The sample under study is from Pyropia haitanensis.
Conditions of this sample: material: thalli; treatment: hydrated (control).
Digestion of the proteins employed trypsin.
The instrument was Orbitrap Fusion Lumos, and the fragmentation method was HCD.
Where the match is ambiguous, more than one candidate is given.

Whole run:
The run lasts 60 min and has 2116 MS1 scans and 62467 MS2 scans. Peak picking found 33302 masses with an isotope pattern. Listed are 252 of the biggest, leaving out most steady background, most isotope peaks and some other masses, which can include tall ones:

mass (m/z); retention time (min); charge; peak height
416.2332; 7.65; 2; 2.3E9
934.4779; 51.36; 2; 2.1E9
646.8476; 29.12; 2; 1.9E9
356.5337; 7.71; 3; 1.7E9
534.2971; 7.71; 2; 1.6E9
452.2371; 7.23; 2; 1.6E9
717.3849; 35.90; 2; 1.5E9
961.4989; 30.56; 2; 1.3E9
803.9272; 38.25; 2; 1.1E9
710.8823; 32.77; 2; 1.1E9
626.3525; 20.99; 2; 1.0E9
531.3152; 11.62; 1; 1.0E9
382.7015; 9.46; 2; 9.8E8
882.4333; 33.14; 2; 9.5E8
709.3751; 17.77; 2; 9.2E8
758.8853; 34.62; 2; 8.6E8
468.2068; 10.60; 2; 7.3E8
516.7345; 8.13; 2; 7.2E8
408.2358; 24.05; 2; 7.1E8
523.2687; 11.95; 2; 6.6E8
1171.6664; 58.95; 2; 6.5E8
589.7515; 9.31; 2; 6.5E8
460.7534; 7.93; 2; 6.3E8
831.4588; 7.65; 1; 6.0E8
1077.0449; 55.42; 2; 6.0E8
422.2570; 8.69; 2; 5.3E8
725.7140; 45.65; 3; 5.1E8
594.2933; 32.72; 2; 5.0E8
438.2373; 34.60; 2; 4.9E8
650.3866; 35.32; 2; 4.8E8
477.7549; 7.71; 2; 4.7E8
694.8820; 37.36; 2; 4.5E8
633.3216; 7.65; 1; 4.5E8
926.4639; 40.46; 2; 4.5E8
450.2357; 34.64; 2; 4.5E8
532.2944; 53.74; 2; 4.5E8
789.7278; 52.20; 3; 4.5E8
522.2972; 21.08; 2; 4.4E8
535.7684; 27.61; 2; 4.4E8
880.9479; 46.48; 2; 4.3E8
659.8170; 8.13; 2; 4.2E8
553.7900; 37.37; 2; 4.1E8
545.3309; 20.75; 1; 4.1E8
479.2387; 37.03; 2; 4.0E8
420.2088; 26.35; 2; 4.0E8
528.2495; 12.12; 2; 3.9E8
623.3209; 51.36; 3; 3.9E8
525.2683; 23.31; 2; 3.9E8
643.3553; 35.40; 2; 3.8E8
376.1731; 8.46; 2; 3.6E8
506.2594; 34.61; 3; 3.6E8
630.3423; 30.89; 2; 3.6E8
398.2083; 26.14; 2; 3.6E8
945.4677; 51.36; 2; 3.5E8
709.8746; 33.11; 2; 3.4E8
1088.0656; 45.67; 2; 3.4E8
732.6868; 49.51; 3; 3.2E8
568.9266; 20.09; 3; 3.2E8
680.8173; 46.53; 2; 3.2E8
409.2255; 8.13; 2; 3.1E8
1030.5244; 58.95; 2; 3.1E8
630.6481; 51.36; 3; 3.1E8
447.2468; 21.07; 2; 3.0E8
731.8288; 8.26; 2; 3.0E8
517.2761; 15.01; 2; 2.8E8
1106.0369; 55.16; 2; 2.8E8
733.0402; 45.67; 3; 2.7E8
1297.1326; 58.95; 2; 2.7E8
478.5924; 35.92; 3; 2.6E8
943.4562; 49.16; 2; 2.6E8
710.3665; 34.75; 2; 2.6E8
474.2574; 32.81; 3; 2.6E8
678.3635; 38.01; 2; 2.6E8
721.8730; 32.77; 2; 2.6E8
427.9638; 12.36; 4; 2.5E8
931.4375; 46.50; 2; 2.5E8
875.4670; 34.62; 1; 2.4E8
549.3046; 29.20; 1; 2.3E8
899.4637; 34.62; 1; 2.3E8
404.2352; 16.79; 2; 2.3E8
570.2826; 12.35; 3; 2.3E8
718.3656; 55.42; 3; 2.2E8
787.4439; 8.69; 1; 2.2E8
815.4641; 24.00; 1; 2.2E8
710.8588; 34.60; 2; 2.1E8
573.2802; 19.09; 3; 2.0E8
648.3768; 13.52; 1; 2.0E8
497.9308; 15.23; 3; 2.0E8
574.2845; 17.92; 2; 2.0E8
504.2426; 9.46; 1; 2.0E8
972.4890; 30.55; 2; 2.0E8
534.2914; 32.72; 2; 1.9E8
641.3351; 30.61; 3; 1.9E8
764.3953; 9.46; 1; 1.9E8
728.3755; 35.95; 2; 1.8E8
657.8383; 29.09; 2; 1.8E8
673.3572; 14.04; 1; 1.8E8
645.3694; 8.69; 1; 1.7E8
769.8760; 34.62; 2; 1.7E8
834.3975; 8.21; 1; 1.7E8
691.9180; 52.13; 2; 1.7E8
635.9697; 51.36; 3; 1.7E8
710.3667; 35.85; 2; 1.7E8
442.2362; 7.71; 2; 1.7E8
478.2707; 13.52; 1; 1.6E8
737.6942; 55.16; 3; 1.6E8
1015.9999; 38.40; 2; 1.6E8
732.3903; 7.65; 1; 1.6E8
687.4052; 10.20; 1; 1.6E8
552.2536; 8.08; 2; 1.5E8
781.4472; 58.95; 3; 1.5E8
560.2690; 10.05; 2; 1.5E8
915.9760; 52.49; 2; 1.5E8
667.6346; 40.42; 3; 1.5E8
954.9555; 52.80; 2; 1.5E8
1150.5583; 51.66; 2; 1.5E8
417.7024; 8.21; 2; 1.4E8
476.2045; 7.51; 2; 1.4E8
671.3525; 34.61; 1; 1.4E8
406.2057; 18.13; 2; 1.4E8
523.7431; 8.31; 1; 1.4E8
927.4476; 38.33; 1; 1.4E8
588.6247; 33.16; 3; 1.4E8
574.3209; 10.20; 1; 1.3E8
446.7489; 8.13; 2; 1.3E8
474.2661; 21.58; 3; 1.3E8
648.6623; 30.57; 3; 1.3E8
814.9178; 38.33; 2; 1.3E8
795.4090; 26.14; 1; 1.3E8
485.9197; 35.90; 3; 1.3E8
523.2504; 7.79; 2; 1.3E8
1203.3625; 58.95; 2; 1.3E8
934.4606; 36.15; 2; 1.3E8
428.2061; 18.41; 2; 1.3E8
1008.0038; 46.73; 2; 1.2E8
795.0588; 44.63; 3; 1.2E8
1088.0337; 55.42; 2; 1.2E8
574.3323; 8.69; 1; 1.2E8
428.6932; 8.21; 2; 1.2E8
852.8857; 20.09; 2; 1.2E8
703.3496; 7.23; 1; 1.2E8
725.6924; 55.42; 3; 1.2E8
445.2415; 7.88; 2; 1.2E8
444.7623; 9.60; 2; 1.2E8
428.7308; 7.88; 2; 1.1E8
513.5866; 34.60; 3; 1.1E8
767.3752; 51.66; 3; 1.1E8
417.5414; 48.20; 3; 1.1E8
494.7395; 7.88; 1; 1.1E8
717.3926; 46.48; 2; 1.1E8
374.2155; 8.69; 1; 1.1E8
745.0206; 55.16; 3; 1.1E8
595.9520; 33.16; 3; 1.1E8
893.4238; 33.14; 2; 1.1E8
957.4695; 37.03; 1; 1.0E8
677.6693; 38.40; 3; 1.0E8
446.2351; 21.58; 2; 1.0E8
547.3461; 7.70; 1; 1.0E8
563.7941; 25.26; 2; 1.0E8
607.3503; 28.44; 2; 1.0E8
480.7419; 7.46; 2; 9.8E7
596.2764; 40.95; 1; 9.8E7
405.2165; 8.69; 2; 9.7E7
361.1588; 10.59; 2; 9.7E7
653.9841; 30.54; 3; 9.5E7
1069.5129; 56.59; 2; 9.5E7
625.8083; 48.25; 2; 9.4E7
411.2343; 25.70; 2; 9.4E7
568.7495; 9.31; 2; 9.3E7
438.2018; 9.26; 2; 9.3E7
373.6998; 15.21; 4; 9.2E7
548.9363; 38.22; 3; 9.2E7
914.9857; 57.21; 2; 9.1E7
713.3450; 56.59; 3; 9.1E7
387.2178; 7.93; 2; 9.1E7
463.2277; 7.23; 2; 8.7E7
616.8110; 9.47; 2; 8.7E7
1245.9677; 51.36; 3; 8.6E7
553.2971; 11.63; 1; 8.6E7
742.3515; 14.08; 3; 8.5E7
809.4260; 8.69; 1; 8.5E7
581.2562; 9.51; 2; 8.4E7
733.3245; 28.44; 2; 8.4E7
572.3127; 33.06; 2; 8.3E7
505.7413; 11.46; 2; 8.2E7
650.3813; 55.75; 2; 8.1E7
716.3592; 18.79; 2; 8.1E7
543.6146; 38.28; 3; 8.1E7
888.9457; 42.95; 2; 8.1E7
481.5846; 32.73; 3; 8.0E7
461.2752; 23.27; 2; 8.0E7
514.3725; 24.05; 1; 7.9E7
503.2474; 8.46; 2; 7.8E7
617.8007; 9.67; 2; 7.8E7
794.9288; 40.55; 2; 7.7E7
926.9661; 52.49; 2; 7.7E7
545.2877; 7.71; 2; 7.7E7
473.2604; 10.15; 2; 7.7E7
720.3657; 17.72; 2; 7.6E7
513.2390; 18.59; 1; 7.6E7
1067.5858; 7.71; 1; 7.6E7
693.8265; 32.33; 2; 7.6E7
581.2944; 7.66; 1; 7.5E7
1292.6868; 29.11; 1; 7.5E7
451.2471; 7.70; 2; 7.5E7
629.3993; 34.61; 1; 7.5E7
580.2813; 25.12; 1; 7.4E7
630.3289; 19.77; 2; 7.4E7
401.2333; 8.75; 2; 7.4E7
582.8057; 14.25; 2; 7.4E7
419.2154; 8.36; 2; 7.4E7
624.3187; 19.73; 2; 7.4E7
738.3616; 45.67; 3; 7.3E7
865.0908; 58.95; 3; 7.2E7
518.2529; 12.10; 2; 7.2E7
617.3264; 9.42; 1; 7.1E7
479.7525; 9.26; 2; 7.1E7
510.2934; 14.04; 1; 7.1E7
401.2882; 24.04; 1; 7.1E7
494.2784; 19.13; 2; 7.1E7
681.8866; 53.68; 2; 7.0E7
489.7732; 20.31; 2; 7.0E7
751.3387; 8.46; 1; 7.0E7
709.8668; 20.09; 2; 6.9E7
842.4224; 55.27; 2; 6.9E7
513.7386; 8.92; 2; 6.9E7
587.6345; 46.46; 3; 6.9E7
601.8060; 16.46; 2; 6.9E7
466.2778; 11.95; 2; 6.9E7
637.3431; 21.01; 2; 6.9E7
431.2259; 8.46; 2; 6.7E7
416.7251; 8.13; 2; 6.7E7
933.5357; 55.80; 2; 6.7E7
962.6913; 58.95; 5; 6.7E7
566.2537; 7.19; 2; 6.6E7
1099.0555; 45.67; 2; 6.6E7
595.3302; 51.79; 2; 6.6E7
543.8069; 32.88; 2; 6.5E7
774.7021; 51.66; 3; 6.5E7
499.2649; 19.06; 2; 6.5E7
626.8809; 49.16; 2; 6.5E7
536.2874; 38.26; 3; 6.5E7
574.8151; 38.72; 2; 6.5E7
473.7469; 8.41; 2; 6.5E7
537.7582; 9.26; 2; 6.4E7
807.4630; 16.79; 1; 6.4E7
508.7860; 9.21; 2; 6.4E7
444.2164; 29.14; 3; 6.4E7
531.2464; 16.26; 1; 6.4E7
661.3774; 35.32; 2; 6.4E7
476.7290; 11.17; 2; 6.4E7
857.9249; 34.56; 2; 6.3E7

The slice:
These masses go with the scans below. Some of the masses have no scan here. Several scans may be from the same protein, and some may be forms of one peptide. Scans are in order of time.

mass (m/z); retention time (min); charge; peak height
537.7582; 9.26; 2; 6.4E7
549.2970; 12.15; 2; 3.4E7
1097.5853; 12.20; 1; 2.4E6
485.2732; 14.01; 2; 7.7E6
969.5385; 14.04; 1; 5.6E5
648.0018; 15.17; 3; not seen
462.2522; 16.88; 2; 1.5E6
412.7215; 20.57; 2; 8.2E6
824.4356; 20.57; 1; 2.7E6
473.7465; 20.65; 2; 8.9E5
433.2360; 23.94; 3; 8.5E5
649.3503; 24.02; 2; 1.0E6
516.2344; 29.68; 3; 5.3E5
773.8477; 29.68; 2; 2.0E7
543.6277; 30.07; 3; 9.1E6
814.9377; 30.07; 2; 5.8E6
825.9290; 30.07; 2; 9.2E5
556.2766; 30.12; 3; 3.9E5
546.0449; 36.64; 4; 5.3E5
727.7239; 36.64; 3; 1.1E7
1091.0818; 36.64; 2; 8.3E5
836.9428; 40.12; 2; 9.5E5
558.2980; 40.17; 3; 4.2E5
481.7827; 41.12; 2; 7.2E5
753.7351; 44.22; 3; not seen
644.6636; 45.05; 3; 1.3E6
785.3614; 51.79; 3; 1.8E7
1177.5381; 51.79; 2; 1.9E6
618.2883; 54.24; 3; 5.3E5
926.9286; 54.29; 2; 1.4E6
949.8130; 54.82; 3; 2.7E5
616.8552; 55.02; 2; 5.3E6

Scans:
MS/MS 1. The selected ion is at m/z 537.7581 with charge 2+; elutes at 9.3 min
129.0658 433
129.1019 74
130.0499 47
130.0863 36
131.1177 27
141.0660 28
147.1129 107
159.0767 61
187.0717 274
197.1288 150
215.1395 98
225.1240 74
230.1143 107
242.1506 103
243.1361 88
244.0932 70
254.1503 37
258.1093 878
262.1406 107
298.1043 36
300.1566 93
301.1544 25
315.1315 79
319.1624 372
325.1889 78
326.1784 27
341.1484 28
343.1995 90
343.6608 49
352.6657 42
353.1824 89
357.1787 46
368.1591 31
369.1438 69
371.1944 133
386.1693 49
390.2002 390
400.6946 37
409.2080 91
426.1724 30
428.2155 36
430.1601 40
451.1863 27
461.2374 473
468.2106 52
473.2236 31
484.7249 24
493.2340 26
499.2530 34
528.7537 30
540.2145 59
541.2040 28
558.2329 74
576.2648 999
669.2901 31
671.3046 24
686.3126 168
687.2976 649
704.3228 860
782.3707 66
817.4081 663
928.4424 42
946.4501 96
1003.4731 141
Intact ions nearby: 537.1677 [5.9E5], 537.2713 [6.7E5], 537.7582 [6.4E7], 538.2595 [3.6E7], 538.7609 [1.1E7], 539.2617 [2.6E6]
Assigned peaks: 319.1624 (y4), 390.2002 (y5 +A), 461.2374 (y6 +A), 576.2648 (y7 +D), 817.4081 (y10 +AVA), 1003.4731 (y12 +DA), 187.0717 (b2 +AD), 258.1093 (b3 +A), 428.2155 (b5 +AV), 499.2530 (b6 +A), 301.1544 (y4-H2O), 159.0767 (a2), 230.1143 (a3), 528.7537 (prec-H2O++), 242.1506 (int. AAV), 357.1787 (int. DAAV)
Best hit: ADAAVADAAAAAS
Probability: 98%
Runners-up: -

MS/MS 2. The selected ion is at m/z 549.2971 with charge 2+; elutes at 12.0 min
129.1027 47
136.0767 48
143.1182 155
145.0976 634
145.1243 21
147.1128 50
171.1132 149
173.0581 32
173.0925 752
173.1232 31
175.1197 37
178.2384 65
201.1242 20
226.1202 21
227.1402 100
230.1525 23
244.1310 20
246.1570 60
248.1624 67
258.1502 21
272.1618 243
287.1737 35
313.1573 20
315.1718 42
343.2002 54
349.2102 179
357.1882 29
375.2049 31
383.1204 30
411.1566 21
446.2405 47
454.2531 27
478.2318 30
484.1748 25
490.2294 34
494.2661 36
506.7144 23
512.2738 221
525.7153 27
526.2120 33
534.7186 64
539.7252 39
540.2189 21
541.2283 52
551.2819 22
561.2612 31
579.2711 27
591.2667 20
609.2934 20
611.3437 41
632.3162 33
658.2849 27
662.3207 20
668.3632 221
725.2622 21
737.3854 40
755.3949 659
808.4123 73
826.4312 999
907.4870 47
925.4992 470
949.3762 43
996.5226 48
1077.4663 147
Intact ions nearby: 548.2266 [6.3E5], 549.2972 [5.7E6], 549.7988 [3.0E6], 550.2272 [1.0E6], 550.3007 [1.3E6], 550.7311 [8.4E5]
Assigned peaks: 147.1128 (y1 +K), 248.1624 (y2 +T), 349.2102 (y3 +T), 512.2738 (y4 +Y), 611.3437 (y5 +V), 668.3632 (y6 +G), 755.3949 (y7 +S), 826.4312 (y8 +A), 925.4992 (y9 +V), 996.5226 (y10 +A), 173.0925 (b2 +TA), 272.1618 (b3 +V), 343.2002 (b4 +A), 129.1027 (y1-H2O), 230.1525 (y2-H2O), 494.2661 (y4-H2O), 737.3854 (y7-H2O), 808.4123 (y8-H2O), 907.4870 (y9-H2O), 454.2531 (y9-H2O++), 145.0976 (a2), 143.1182 (int. AV-CO), 171.1132 (int. AV), 226.1202 (int. SGV-H2O), 244.1310 (int. SGV), 136.0767 (Imm-Y)
Best hit: TAVASGVYTTK
Probability: 99%
Runners-up: -

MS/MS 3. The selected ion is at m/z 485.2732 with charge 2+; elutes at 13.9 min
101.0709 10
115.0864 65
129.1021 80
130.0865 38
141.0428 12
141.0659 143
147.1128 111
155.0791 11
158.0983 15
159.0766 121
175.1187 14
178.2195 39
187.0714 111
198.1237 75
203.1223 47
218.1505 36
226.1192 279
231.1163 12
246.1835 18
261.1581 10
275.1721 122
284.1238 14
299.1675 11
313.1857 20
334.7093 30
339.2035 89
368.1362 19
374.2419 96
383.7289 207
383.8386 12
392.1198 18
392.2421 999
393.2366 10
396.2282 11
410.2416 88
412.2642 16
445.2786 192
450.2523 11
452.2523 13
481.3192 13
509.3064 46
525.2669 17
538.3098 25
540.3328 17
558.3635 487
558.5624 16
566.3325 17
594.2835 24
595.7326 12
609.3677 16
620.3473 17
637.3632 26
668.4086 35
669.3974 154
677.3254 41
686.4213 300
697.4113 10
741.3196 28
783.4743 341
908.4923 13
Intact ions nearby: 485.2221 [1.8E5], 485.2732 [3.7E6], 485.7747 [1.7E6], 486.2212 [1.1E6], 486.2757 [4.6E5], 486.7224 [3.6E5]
Assigned peaks: 147.1128 (y1 +K), 218.1505 (y2 +A), 275.1721 (y3 +G), 374.2419 (y4 +V), 445.2786 (y5 +A), 558.3635 (y6 +L), 686.4213 (y7 +Q), 783.4743 (y8 +P), 392.2421 (y8++), 187.0714 (b2 +AD), 284.1238 (b3 +P), 525.2669 (b5 +QL), 129.1021 (y1-H2O), 130.0865 (y1-NH3), 669.3974 (y7-NH3), 383.7289 (y8-NH3++), 159.0766 (a2), 198.1237 (int. PQ-CO), 226.1192 (int. PQ), 313.1857 (int. QLA), 339.2035 (int. PQL), 410.2416 (int. PQLA), 509.3064 (int. PQLAV), 566.3325 (int. PQLAVG), 101.0709 (Imm-Q)
Best hit: ADPQLAVGAK
Probability: 99%
Runners-up: -

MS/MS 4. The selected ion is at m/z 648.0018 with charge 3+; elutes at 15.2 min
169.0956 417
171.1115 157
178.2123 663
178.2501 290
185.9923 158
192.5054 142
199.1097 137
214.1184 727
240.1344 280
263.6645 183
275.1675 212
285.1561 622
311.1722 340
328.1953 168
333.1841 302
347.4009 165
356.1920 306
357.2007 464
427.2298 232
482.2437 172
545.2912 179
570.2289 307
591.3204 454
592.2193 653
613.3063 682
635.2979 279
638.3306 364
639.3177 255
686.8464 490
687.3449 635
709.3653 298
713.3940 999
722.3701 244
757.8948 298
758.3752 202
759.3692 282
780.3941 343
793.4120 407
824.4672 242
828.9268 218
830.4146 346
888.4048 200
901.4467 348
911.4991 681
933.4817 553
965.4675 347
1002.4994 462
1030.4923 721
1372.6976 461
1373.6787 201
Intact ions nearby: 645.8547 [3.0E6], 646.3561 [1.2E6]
Assigned peaks: 722.3701 (y15++), 757.8948 (y16++ +A), 793.4120 (y17++ +A), 828.9268 (y18++ +A), 214.1184 (b3 +AAA), 285.1561 (b4 +A), 356.1920 (b5 +A), 427.2298 (b6 +A)
Best hit: AAAAAAAQAADATAAAAREAAR at M+1
Probability: 60%
Runners-up: -

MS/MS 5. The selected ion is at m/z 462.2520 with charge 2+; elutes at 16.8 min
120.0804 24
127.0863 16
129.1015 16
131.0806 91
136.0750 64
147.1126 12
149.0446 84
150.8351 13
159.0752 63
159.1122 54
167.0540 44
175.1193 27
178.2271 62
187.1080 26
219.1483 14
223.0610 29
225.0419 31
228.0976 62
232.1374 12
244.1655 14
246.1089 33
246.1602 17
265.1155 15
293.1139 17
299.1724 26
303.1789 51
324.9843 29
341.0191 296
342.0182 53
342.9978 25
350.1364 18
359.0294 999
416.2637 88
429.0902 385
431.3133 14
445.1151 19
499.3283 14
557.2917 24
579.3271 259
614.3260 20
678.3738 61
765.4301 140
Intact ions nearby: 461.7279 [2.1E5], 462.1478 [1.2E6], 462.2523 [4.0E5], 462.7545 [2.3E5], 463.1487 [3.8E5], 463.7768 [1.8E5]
Assigned peaks: 175.1193 (y1 +R), 232.1374 (y2 +G), 303.1789 (y3 +A), 416.2637 (y4 +L), 579.3271 (y5 +Y), 765.4301 (y7 +SV), 159.0752 (b2 +SA), 246.1089 (b3 +S), 228.0976 (b3-H2O), 131.0806 (a2), 136.0750 (Imm-Y)
Best hit: SASVYLAGR
Probability: 99%
Runners-up: -

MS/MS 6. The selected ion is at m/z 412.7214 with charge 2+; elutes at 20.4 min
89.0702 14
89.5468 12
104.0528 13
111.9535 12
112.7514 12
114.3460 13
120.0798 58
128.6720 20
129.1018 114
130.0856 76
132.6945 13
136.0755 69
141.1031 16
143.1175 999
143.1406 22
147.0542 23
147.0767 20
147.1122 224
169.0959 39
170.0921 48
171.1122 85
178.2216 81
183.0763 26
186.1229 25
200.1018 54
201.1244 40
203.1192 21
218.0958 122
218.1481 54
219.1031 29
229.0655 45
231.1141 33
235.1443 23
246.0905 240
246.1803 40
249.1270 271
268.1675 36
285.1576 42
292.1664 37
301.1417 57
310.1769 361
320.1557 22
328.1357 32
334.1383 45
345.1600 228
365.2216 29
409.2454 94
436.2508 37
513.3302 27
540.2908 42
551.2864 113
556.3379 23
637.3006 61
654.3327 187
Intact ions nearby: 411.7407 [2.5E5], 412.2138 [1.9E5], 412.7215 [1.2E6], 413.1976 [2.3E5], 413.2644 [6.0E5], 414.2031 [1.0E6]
Assigned peaks: 147.1122 (y1 +K), 310.1769 (y2 +Y), 409.2454 (y3 +V), 540.2908 (y4 +M), 654.3327 (y5 +N), 171.1122 (b2 +GI), 285.1576 (b3 +N), 129.1018 (y1-H2O), 130.0856 (y1-NH3), 292.1664 (y2-H2O), 637.3006 (y5-NH3), 143.1175 (a2), 218.0958 (int. NM-CO), 246.0905 (int. NM), 345.1600 (int. NMV), 104.0528 (Imm-M), 136.0755 (Imm-Y)
Best hit: GINMVYK
Probability: 99%
Runners-up: -

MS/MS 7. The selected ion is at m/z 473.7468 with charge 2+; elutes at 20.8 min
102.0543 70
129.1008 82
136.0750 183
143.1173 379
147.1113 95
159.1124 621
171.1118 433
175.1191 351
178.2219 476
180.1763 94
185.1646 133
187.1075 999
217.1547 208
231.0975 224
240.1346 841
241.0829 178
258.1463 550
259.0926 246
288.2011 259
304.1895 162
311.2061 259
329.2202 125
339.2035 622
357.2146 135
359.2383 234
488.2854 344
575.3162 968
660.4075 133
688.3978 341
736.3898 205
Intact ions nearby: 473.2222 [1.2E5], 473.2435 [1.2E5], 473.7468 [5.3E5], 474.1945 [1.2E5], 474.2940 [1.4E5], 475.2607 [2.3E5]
Assigned peaks: 175.1191 (y1 +R), 288.2011 (y2 +L), 359.2383 (y3 +A), 488.2854 (y4 +E), 575.3162 (y5 +S), 688.3978 (y6 +L), 259.0926 (b2 +EE), 241.0829 (b2-H2O), 102.0543 (a1), 231.0975 (a2)
Best hit: EELSEALR
Probability: 99%
Runners-up: -

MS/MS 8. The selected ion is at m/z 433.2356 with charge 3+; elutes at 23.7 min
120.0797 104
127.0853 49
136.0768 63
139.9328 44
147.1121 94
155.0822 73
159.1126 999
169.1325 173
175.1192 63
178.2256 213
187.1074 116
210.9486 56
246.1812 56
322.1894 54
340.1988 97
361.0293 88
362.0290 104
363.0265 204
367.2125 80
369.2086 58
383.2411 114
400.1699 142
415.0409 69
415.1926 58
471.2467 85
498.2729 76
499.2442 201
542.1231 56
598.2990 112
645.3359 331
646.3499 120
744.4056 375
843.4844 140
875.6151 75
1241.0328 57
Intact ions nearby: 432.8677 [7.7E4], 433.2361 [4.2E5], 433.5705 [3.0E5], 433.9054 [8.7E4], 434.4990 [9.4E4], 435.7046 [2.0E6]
Assigned peaks: 147.1121 (y1 +K), 246.1812 (y2 +V), 383.2411 (y3 +H), 498.2729 (y4 +D), 645.3359 (y5 +F), 744.4056 (y6 +V), 843.4844 (y7 +V), 187.1074 (b2 +SV), 159.1126 (a2), 127.0853 (int. GP-CO), 155.0822 (int. GP), 120.0797 (Imm-F)
Best hit: SVGGGPVVFDHVK
Probability: 99%
Runners-up: -

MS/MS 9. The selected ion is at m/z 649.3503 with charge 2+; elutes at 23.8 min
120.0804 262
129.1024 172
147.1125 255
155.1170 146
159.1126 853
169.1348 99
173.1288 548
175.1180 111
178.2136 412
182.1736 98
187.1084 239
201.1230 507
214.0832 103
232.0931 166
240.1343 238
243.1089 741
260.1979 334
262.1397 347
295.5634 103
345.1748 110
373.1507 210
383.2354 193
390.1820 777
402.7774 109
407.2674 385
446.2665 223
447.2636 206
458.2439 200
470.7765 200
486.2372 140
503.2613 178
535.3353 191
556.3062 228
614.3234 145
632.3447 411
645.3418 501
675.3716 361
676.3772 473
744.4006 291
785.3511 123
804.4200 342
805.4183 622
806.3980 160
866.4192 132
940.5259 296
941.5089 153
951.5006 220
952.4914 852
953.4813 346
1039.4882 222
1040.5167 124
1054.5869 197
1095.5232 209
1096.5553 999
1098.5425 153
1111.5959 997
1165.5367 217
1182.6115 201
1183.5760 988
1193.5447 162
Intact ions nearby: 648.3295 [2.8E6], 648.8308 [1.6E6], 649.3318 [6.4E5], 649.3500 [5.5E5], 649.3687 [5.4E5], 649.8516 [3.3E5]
Same neutral mass as scan 8, at another charge and at about the same time. The peaks in common include scan 8's b2, y1, y3, y5 and y6.
Assigned peaks: 147.1125 (y1 +K), 383.2354 (y3 +HV), 645.3418 (y5 +FD), 744.4006 (y6 +V), 940.5259 (y8 +PV), 1054.5869 (y10 +GG), 1111.5959 (y11 +G), 556.3062 (y11++), 187.1084 (b2 +SV), 129.1024 (y1-H2O), 159.1126 (a2), 120.0804 (Imm-F)
Best hit: SVGGGPVVFDHVK
Probability: 99%
Runners-up: -

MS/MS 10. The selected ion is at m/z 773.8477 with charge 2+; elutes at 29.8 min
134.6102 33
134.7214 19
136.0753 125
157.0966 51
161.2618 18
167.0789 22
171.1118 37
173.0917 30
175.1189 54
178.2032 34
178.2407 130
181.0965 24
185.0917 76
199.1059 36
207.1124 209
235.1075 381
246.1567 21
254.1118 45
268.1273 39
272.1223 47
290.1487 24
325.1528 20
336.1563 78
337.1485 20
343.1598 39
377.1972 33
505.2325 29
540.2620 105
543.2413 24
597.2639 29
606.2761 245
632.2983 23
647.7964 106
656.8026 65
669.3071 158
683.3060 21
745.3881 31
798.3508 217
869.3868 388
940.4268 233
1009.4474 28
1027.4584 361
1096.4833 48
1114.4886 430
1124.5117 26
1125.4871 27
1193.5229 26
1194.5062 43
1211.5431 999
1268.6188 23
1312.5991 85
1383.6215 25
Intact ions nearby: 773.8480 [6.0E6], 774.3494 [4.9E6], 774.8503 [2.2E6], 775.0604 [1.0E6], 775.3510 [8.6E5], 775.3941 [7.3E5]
Assigned peaks: 175.1189 (y1 +R), 246.1567 (y2 +A), 377.1972 (y3 +M), 540.2620 (y4 +Y), 669.3071 (y5 +E), 798.3508 (y6 +E), 869.3868 (y7 +A), 940.4268 (y8 +A), 1027.4584 (y9 +S), 1114.4886 (y10 +S), 1211.5431 (y11 +P), 606.2761 (y11++), 1312.5991 (y12 +T), 656.8026 (y12++), 1383.6215 (y13 +A), 235.1075 (b2 +YA), 336.1563 (b3 +T), 1009.4474 (y9-H2O), 505.2325 (y9-H2O++), 1096.4833 (y10-H2O), 1193.5229 (y11-H2O), 1194.5062 (y11-NH3), 597.2639 (y11-H2O++), 647.7964 (y12-H2O++), 683.3060 (y13-H2O++), 207.1124 (a2), 157.0966 (int. PS-CO), 173.0917 (int. AT), 185.0917 (int. PS), 543.2413 (int. PSSAAE), 136.0753 (Imm-Y)
Best hit: YATPSSAAEEYMAR
Probability: 99%
Runners-up: -

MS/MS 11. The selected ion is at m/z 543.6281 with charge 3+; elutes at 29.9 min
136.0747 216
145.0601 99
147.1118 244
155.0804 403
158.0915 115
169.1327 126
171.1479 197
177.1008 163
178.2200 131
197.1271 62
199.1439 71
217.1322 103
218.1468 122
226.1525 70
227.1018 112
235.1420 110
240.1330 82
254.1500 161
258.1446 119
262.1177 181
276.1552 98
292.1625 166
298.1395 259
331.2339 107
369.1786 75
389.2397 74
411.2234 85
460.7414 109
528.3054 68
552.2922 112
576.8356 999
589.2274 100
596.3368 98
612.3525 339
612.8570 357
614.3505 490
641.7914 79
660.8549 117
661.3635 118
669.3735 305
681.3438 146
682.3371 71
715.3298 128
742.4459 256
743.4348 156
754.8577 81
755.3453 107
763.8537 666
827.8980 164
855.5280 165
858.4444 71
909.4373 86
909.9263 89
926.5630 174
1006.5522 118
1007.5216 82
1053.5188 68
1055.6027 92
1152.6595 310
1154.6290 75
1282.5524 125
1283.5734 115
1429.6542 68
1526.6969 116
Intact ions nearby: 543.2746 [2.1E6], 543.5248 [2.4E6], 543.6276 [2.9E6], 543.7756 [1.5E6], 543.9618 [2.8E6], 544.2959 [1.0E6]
Assigned peaks: 147.1118 (y1 +K), 218.1468 (y2 +A), 331.2339 (y3 +I), 614.3505 (y6 +PAD), 742.4459 (y7 +K), 855.5280 (y8 +I), 926.5630 (y9 +A), 1055.6027 (y10 +E), 528.3054 (y10++), 1152.6595 (y11 +P), 576.8356 (y11++), 612.3525 (y12++ +A), 669.3735 (y13++ +N), 145.0601 (b2 +SG), 596.3368 (y6-H2O), 660.8549 (y13-NH3++), 298.1395 (int. APE), 369.1786 (int. APEA), 411.2234 (int. PEAI), 612.8570 (y12++ isotope)
Best hit: SGFNAPEAIKPADIAK
Probability: 99%
Runners-up: -

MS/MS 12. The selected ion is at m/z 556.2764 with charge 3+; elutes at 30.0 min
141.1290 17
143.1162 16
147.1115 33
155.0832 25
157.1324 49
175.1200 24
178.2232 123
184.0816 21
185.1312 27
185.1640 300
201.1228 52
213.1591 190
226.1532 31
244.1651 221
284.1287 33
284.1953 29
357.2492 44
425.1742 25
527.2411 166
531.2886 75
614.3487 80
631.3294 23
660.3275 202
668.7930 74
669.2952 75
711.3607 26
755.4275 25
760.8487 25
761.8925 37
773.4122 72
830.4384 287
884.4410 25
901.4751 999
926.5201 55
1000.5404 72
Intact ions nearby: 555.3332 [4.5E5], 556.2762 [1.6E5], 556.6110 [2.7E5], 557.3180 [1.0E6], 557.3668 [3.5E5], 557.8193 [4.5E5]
Assigned peaks: 147.1115 (y1 +K), 614.3487 (y6), 631.3294 (y12++), 761.8925 (y14++ +FN), 527.2411 (b10++), 668.7930 (b13++ +PAD), 760.8487 (b15++ +IA), 201.1228 (y2-NH3), 669.2952 (b13++ isotope)
Best hit: SGFNAPEAIKPADIAK + a calcium ion in place of two protons (+37.947 Da) (site open)
Probability: 35%
Runners-up: -

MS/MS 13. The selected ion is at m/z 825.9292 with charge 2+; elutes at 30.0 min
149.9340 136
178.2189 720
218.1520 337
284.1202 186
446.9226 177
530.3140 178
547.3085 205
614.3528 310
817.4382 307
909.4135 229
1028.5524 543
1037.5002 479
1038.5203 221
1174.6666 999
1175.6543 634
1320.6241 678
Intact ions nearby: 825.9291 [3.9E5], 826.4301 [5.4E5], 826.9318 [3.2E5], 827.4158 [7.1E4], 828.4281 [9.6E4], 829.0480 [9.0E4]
Assigned peaks: 218.1520 (y2 +AK), 614.3528 (y6), 1174.6666 (y11), 909.4135 (b9), 1037.5002 (b10 +K), 1320.6241 (b13 +PAD)
Best hit: SGFNAPEAIKPADIAK, carrying a sodium ion in place of a proton (+21.982 Da) at an undetermined site
Probability: 40%
Runners-up: -

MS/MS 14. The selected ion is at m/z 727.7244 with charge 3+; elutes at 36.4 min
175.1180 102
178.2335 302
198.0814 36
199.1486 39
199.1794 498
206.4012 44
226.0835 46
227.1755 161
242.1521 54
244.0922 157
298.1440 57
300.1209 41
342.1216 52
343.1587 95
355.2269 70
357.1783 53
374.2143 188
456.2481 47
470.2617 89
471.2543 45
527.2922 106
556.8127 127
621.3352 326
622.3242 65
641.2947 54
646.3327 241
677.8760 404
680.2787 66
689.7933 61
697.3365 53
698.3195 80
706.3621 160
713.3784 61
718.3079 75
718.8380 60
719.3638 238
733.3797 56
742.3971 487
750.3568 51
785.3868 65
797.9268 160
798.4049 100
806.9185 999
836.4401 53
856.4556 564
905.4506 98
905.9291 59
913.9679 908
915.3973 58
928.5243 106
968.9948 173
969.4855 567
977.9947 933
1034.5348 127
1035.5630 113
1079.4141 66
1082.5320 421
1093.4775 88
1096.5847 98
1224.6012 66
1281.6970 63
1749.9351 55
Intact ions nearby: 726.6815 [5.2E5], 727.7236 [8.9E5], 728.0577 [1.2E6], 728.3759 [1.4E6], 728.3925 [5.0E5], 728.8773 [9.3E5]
Assigned peaks: 175.1180 (y1 +R), 527.2922 (y5), 556.8127 (y11++), 621.3352 (y12++ +E), 677.8760 (y13++ +L), 742.3971 (y14++ +E), 806.9185 (y15++ +E), 856.4556 (y16++ +V), 913.9679 (y17++ +D), 977.9947 (y18++ +Q), 1034.5348 (y19++ +I), 227.1755 (b2 +II), 470.2617 (b4 +QD), 798.4049 (y15-NH3++), 905.4506 (y17-NH3++), 968.9948 (y18-H2O++), 969.4855 (y18-NH3++), 199.1794 (a2), 242.1521 (int. IQ), 244.0922 (int. QD), 343.1587 (int. QDV), 357.1783 (int. IQD), 456.2481 (int. IQDV)
Best hit: IIQDVEELETSAAVRPGTPR
Probability: 99%
Runners-up: -

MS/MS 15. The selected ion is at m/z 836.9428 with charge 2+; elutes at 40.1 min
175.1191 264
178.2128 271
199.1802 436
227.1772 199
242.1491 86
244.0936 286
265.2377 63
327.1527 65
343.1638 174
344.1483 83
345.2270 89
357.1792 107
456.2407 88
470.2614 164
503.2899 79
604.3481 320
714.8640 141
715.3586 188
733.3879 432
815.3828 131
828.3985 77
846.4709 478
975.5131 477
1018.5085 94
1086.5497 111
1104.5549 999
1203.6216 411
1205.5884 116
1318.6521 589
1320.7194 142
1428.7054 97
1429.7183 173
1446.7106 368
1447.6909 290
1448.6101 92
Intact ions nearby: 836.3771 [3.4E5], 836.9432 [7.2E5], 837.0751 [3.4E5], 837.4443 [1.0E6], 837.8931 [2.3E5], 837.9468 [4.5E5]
Against scan 14, the neutral mass is about 508.28 Da lighter. Shared peaks include that scan's b2, b4 and y1.
Assigned peaks: 175.1191 (y1 +R), 345.2270 (y3 +AV), 503.2899 (y5 +SA), 604.3481 (y6 +T), 733.3879 (y7 +E), 846.4709 (y8 +L), 975.5131 (y9 +E), 1104.5549 (y10 +E), 1203.6216 (y11 +V), 1318.6521 (y12 +D), 1446.7106 (y13 +Q), 227.1772 (b2 +II), 470.2614 (b4 +QD), 1086.5497 (y10-H2O), 1428.7054 (y13-H2O), 199.1802 (a2), 242.1491 (int. IQ), 244.0936 (int. QD), 343.1638 (int. QDV), 344.1483 (int. DVE), 357.1792 (int. IQD)
Best hit: IIQDVEELETSAAVR
Probability: 99%
Runners-up: -

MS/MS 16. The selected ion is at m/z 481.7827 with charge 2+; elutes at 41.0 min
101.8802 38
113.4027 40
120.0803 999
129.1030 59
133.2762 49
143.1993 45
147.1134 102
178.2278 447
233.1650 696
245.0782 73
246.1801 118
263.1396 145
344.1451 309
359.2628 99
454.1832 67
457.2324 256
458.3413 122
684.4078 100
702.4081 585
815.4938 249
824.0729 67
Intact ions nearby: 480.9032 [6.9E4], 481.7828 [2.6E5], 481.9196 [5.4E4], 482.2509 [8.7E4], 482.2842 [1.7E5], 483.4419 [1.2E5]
Assigned peaks: 147.1134 (y1 +K), 246.1801 (y2 +V), 359.2628 (y3 +L), 458.3413 (y4 +V), 702.4081 (y6 +ED), 815.4938 (y7 +L), 129.1030 (y1-H2O), 684.4078 (y6-H2O), 233.1650 (a2), 245.0782 (int. ED), 344.1451 (int. EDV), 457.2324 (int. LEDV), 120.0803 (Imm-F)
Best hit: FLEDVLVK
Probability: 99%
Runners-up: -

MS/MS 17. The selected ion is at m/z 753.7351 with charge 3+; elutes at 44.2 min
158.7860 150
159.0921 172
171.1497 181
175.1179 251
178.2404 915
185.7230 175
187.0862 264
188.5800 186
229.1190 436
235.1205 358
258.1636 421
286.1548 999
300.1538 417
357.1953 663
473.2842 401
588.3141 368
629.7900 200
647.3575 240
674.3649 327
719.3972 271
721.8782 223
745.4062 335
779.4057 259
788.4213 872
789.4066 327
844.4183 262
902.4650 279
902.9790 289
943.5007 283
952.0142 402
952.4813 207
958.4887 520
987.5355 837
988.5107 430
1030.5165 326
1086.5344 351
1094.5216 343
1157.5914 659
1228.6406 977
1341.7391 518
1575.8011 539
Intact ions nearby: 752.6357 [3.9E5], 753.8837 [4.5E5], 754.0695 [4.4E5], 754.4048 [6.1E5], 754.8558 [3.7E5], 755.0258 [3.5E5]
Assigned peaks: 175.1179 (y1 +R), 473.2842 (y5), 588.3141 (y6 +D), 958.4887 (y10), 1086.5344 (y11 +Q), 1157.5914 (y12 +A), 1228.6406 (y13 +A), 1575.8011 (y16 +PHL), 788.4213 (y16++), 902.4650 (y18++ +VE), 952.0142 (y19++ +V), 987.5355 (y20++ +A), 286.1548 (b2 +VW), 357.1953 (b3 +A), 779.4057 (y16-H2O++), 844.4183 (y17-NH3++), 943.5007 (y19-NH3++), 258.1636 (a2), 229.1190 (int. VE), 235.1205 (int. PH), 300.1538 (int. AID), 159.0921 (Imm-W)
Best hit: VWAVVEPHLAAQEGAIDGAVAR
Probability: 99%
Runners-up: -

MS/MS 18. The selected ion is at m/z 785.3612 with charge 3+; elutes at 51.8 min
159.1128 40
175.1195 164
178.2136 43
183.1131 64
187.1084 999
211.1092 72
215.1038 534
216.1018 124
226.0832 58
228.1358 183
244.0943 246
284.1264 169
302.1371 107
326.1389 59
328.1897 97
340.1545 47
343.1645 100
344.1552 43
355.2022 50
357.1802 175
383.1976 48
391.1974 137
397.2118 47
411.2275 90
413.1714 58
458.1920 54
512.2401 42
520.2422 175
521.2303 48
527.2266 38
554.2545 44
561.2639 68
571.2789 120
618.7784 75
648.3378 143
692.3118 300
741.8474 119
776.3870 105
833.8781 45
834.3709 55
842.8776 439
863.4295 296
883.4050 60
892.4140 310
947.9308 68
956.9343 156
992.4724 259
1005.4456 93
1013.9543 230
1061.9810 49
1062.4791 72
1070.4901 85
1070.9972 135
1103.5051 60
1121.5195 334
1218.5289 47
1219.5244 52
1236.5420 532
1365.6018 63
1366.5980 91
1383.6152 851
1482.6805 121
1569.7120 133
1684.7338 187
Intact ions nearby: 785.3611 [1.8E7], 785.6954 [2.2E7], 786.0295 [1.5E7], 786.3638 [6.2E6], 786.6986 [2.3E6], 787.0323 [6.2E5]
Assigned peaks: 175.1195 (y1 +R), 391.1974 (y3 +TD), 520.2422 (y4 +E), 648.3378 (y5 +K), 776.3870 (y6 +Q), 863.4295 (y7 +S), 554.2545 (y9++ +ED), 1482.6805 (y12 +IFD), 741.8474 (y12++), 1569.7120 (y13 +S), 1684.7338 (y14 +D), 842.8776 (y14++), 892.4140 (y15++ +V), 956.9343 (y16++ +E), 1013.9543 (y17++ +N), 1070.4901 (y18++ +L), 215.1038 (b2 +N(+0.98)V), 328.1897 (b3 +L), 571.2789 (b5 +NE), 833.8781 (y14-H2O++), 834.3709 (y14-NH3++), 883.4050 (y15-H2O++), 947.9308 (y16-H2O++), 1005.4456 (y17-NH3++), 1061.9810 (y18-NH3++), 187.1084 (a2), 216.1018 (int. SQ), 226.0832 (int. NE-H2O), 228.1358 (int. LN), 244.0943 (int. NE), 284.1264 (int. VDS-H2O), 302.1371 (int. VDS), 343.1645 (int. NEV), 357.1802 (int. LNE), 458.1920 (int. NEVD), 1062.4791 (y18-NH3++ isotope), 1070.9972 (y18++ isotope)
Best hit: N(+0.98)VLNEVDSIFDEDSQKETDR
Probability: 95%
Runners-up: -

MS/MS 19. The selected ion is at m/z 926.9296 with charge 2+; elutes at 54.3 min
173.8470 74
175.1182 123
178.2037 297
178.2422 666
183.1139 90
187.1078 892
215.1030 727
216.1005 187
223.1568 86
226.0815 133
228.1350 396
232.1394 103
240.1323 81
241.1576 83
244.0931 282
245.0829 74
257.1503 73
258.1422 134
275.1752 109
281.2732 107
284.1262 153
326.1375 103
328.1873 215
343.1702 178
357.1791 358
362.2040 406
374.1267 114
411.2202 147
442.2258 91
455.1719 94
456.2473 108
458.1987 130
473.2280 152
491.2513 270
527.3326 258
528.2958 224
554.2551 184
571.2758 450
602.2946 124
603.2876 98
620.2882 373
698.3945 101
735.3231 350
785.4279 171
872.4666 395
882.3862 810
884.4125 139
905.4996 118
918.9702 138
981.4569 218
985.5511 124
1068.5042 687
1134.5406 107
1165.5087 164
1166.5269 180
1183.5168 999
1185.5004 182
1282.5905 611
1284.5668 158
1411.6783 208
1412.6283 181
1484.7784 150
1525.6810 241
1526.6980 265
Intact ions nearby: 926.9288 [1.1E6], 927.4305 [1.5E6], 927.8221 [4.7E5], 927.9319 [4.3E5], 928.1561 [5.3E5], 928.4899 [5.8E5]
Relative to scan 18, the neutral mass is about 501.22 Da lighter. Shared peaks include that scan's b2, b3 and b5. Shifted by that mass: that scan's y6 to 275.1752 (y2 here), y7 to 362.2040 (y3 here), y12 to 981.4569 (y8 here), y13 to 1068.5042 (y9 here), y14 to 1183.5168 (y10 here).
Assigned peaks: 275.1752 (y2 +QK), 362.2040 (y3 +S), 981.4569 (y8), 1068.5042 (y9 +S), 1183.5168 (y10 +D), 1282.5905 (y11 +V), 1525.6810 (y13 +NE), 215.1030 (b2 +N(+0.98)V), 328.1873 (b3 +L), 442.2258 (b4 +N), 571.2758 (b5 +E), 258.1422 (y2-NH3), 1165.5087 (y10-H2O), 554.2551 (b5-NH3), 187.1078 (a2), 357.1791 (int. LNE), 456.2473 (int. VLNE)
Best hit: N(+0.98)VLNEVDSIFDEDSQK
Probability: 95%
Runners-up: -

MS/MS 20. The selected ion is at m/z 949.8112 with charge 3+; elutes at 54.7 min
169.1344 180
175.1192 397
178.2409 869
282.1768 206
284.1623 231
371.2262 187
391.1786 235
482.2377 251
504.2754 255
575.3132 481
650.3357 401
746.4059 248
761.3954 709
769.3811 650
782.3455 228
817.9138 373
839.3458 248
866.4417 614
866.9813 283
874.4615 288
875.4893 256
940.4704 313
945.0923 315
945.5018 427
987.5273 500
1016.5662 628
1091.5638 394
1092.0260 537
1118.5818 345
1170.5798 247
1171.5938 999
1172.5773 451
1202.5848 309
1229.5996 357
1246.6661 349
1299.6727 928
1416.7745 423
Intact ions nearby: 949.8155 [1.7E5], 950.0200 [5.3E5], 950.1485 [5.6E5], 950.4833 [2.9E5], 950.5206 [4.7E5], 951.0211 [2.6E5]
Assigned peaks: 175.1192 (y1 +R), 504.2754 (y4 +ELS), 575.3132 (y5 +A), 761.3954 (y6 +W), 874.4615 (y7 +L), 945.5018 (y8 +A), 1016.5662 (y9 +A), 1299.6727 (y12 +PGE), 650.3357 (y12++), 282.1768 (b3 +ALP)
Best hit: ALPVSPTPPEGGTAGDTPGEAALWAELSR
Probability: 90%
Runners-up: -

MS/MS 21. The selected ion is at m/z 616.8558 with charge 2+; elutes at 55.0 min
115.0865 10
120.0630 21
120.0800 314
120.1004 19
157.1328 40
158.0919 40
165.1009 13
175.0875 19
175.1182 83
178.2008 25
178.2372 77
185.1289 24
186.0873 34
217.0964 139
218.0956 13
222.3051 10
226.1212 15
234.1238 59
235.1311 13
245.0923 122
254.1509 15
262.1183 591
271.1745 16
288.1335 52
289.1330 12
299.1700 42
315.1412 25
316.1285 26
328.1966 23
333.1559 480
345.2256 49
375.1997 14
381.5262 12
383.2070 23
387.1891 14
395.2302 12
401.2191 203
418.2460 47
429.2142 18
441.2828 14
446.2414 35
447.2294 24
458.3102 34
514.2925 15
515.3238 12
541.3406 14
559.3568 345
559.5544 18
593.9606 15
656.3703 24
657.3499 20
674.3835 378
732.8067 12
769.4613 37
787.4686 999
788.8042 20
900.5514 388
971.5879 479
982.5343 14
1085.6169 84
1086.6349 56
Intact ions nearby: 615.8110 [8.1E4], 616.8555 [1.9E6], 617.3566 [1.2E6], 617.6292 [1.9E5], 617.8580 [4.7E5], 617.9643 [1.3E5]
Assigned peaks: 175.1182 (y1 +R), 345.2256 (y3 +GI), 458.3102 (y4 +L), 559.3568 (y5 +T), 674.3835 (y6 +D), 787.4686 (y7 +L), 900.5514 (y8 +I), 971.5879 (y9 +A), 262.1183 (b2 +FN), 333.1559 (b3 +A), 446.2414 (b4 +I), 158.0919 (y1-NH3), 271.1745 (y2-NH3), 328.1966 (y3-NH3), 441.2828 (y4-NH3), 541.3406 (y5-H2O), 656.3703 (y6-H2O), 769.4613 (y7-H2O), 245.0923 (b2-NH3), 315.1412 (b3-H2O), 316.1285 (b3-NH3), 429.2142 (b4-NH3), 234.1238 (a2), 418.2460 (a4), 157.1328 (int. AI-CO), 185.1289 (int. AI), 186.0873 (int. NA), 299.1700 (int. NAI), 387.1891 (int. DTLG), 120.0800 (Imm-F)
Best hit: FNAILDTLGIR
Probability: 99%
Runners-up: -

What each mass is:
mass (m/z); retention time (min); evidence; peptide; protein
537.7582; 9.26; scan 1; ADAAVADAAAAAS; Uncharacterized protein (A0ACC3C4G5)
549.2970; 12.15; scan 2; TAVASGVYTTK; Uncharacterized protein (A0ACC3BIZ8)
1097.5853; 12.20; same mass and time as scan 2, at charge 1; TAVASGVYTTK; Uncharacterized protein (A0ACC3BIZ8)
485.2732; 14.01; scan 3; ADPQLAVGAK; Uncharacterized protein (A0ACC3BQH7)
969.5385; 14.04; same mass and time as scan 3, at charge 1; ADPQLAVGAK; Uncharacterized protein (A0ACC3BQH7)
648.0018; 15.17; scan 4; AAAAAAAQAADATAAAAREAAR at M+1 (uncertain); Uncharacterized protein (A0ACC3C4G5), if the peptide is right
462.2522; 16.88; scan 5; SASVYLAGR; Uncharacterized protein (A0ACC3BIZ8)
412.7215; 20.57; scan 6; GINMVYK; Uncharacterized protein (A0ACC3BIZ8)
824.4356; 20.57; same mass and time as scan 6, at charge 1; GINMVYK; Uncharacterized protein (A0ACC3BIZ8)
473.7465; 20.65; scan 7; EELSEALR; Uncharacterized protein (A0ACC3C8A8)
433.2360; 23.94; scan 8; SVGGGPVVFDHVK; Uncharacterized protein (A0ACC3BWI9)
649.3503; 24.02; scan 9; SVGGGPVVFDHVK; Uncharacterized protein (A0ACC3BWI9)
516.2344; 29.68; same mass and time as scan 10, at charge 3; YATPSSAAEEYMAR; Uncharacterized protein (A0ACC3BIZ8)
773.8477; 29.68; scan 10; YATPSSAAEEYMAR; Uncharacterized protein (A0ACC3BIZ8)
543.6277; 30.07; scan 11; SGFNAPEAIKPADIAK; Uncharacterized protein (A0ACC3BQH7)
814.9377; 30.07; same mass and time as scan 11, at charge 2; SGFNAPEAIKPADIAK; Uncharacterized protein (A0ACC3BQH7)
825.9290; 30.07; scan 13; SGFNAPEAIKPADIAK, carrying a sodium ion in place of a proton (+21.982 Da) at an undetermined site (only a guess); Uncharacterized protein (A0ACC3BQH7), if the peptide is right
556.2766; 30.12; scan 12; SGFNAPEAIKPADIAK with a calcium ion in place of two protons (+37.947 Da); the site is not settled (only a guess); Uncharacterized protein (A0ACC3BQH7), if the peptide is right
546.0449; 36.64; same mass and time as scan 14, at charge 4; IIQDVEELETSAAVRPGTPR; Uncharacterized protein (A0ACC3BQH7)
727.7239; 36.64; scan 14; IIQDVEELETSAAVRPGTPR; Uncharacterized protein (A0ACC3BQH7)
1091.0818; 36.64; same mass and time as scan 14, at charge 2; IIQDVEELETSAAVRPGTPR; Uncharacterized protein (A0ACC3BQH7)
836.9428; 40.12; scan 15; IIQDVEELETSAAVR; Uncharacterized protein (A0ACC3BQH7)
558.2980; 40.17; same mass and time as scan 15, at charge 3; IIQDVEELETSAAVR; Uncharacterized protein (A0ACC3BQH7)
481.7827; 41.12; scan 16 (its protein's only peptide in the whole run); FLEDVLVK; Uncharacterized protein (A0ACC3CF41) (rests on one peptide)
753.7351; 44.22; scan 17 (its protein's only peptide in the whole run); VWAVVEPHLAAQEGAIDGAVAR; Uncharacterized protein (A0ACC3CCM5) (rests on one peptide)
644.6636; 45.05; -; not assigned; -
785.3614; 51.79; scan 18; N(+0.98)VLNEVDSIFDEDSQKETDR; Uncharacterized protein (A0ACC3BQH7)
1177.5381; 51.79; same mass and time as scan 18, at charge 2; N(+0.98)VLNEVDSIFDEDSQKETDR; Uncharacterized protein (A0ACC3BQH7)
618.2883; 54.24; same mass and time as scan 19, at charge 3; N(+0.98)VLNEVDSIFDEDSQK; Uncharacterized protein (A0ACC3BQH7)
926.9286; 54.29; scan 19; N(+0.98)VLNEVDSIFDEDSQK; Uncharacterized protein (A0ACC3BQH7)
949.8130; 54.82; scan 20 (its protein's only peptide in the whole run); ALPVSPTPPEGGTAGDTPGEAALWAELSR; Uncharacterized protein (A0ACC3BX48) (rests on one peptide)
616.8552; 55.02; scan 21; FNAILDTLGIR; Uncharacterized protein (A0ACC3BIB1)

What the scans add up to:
- Scans 2, 5, 6 and 10: 4 peptides of Uncharacterized protein (I4F81_000496, A0ACC3BIZ8, Pyropia yezoensis). These scans cover residues 115-121, 123-133, 196-204 and 214-227 of its 320 residues.
- Scans 3, 11, 14, 15, 18 and 19: 6 peptides of Uncharacterized protein (I4F81_002466, A0ACC3BQH7, Pyropia yezoensis). These scans cover residues 27-42, 75-84, 96-115 and 120-139 of its 166 residues. Scans 12 and 13 may belong here too.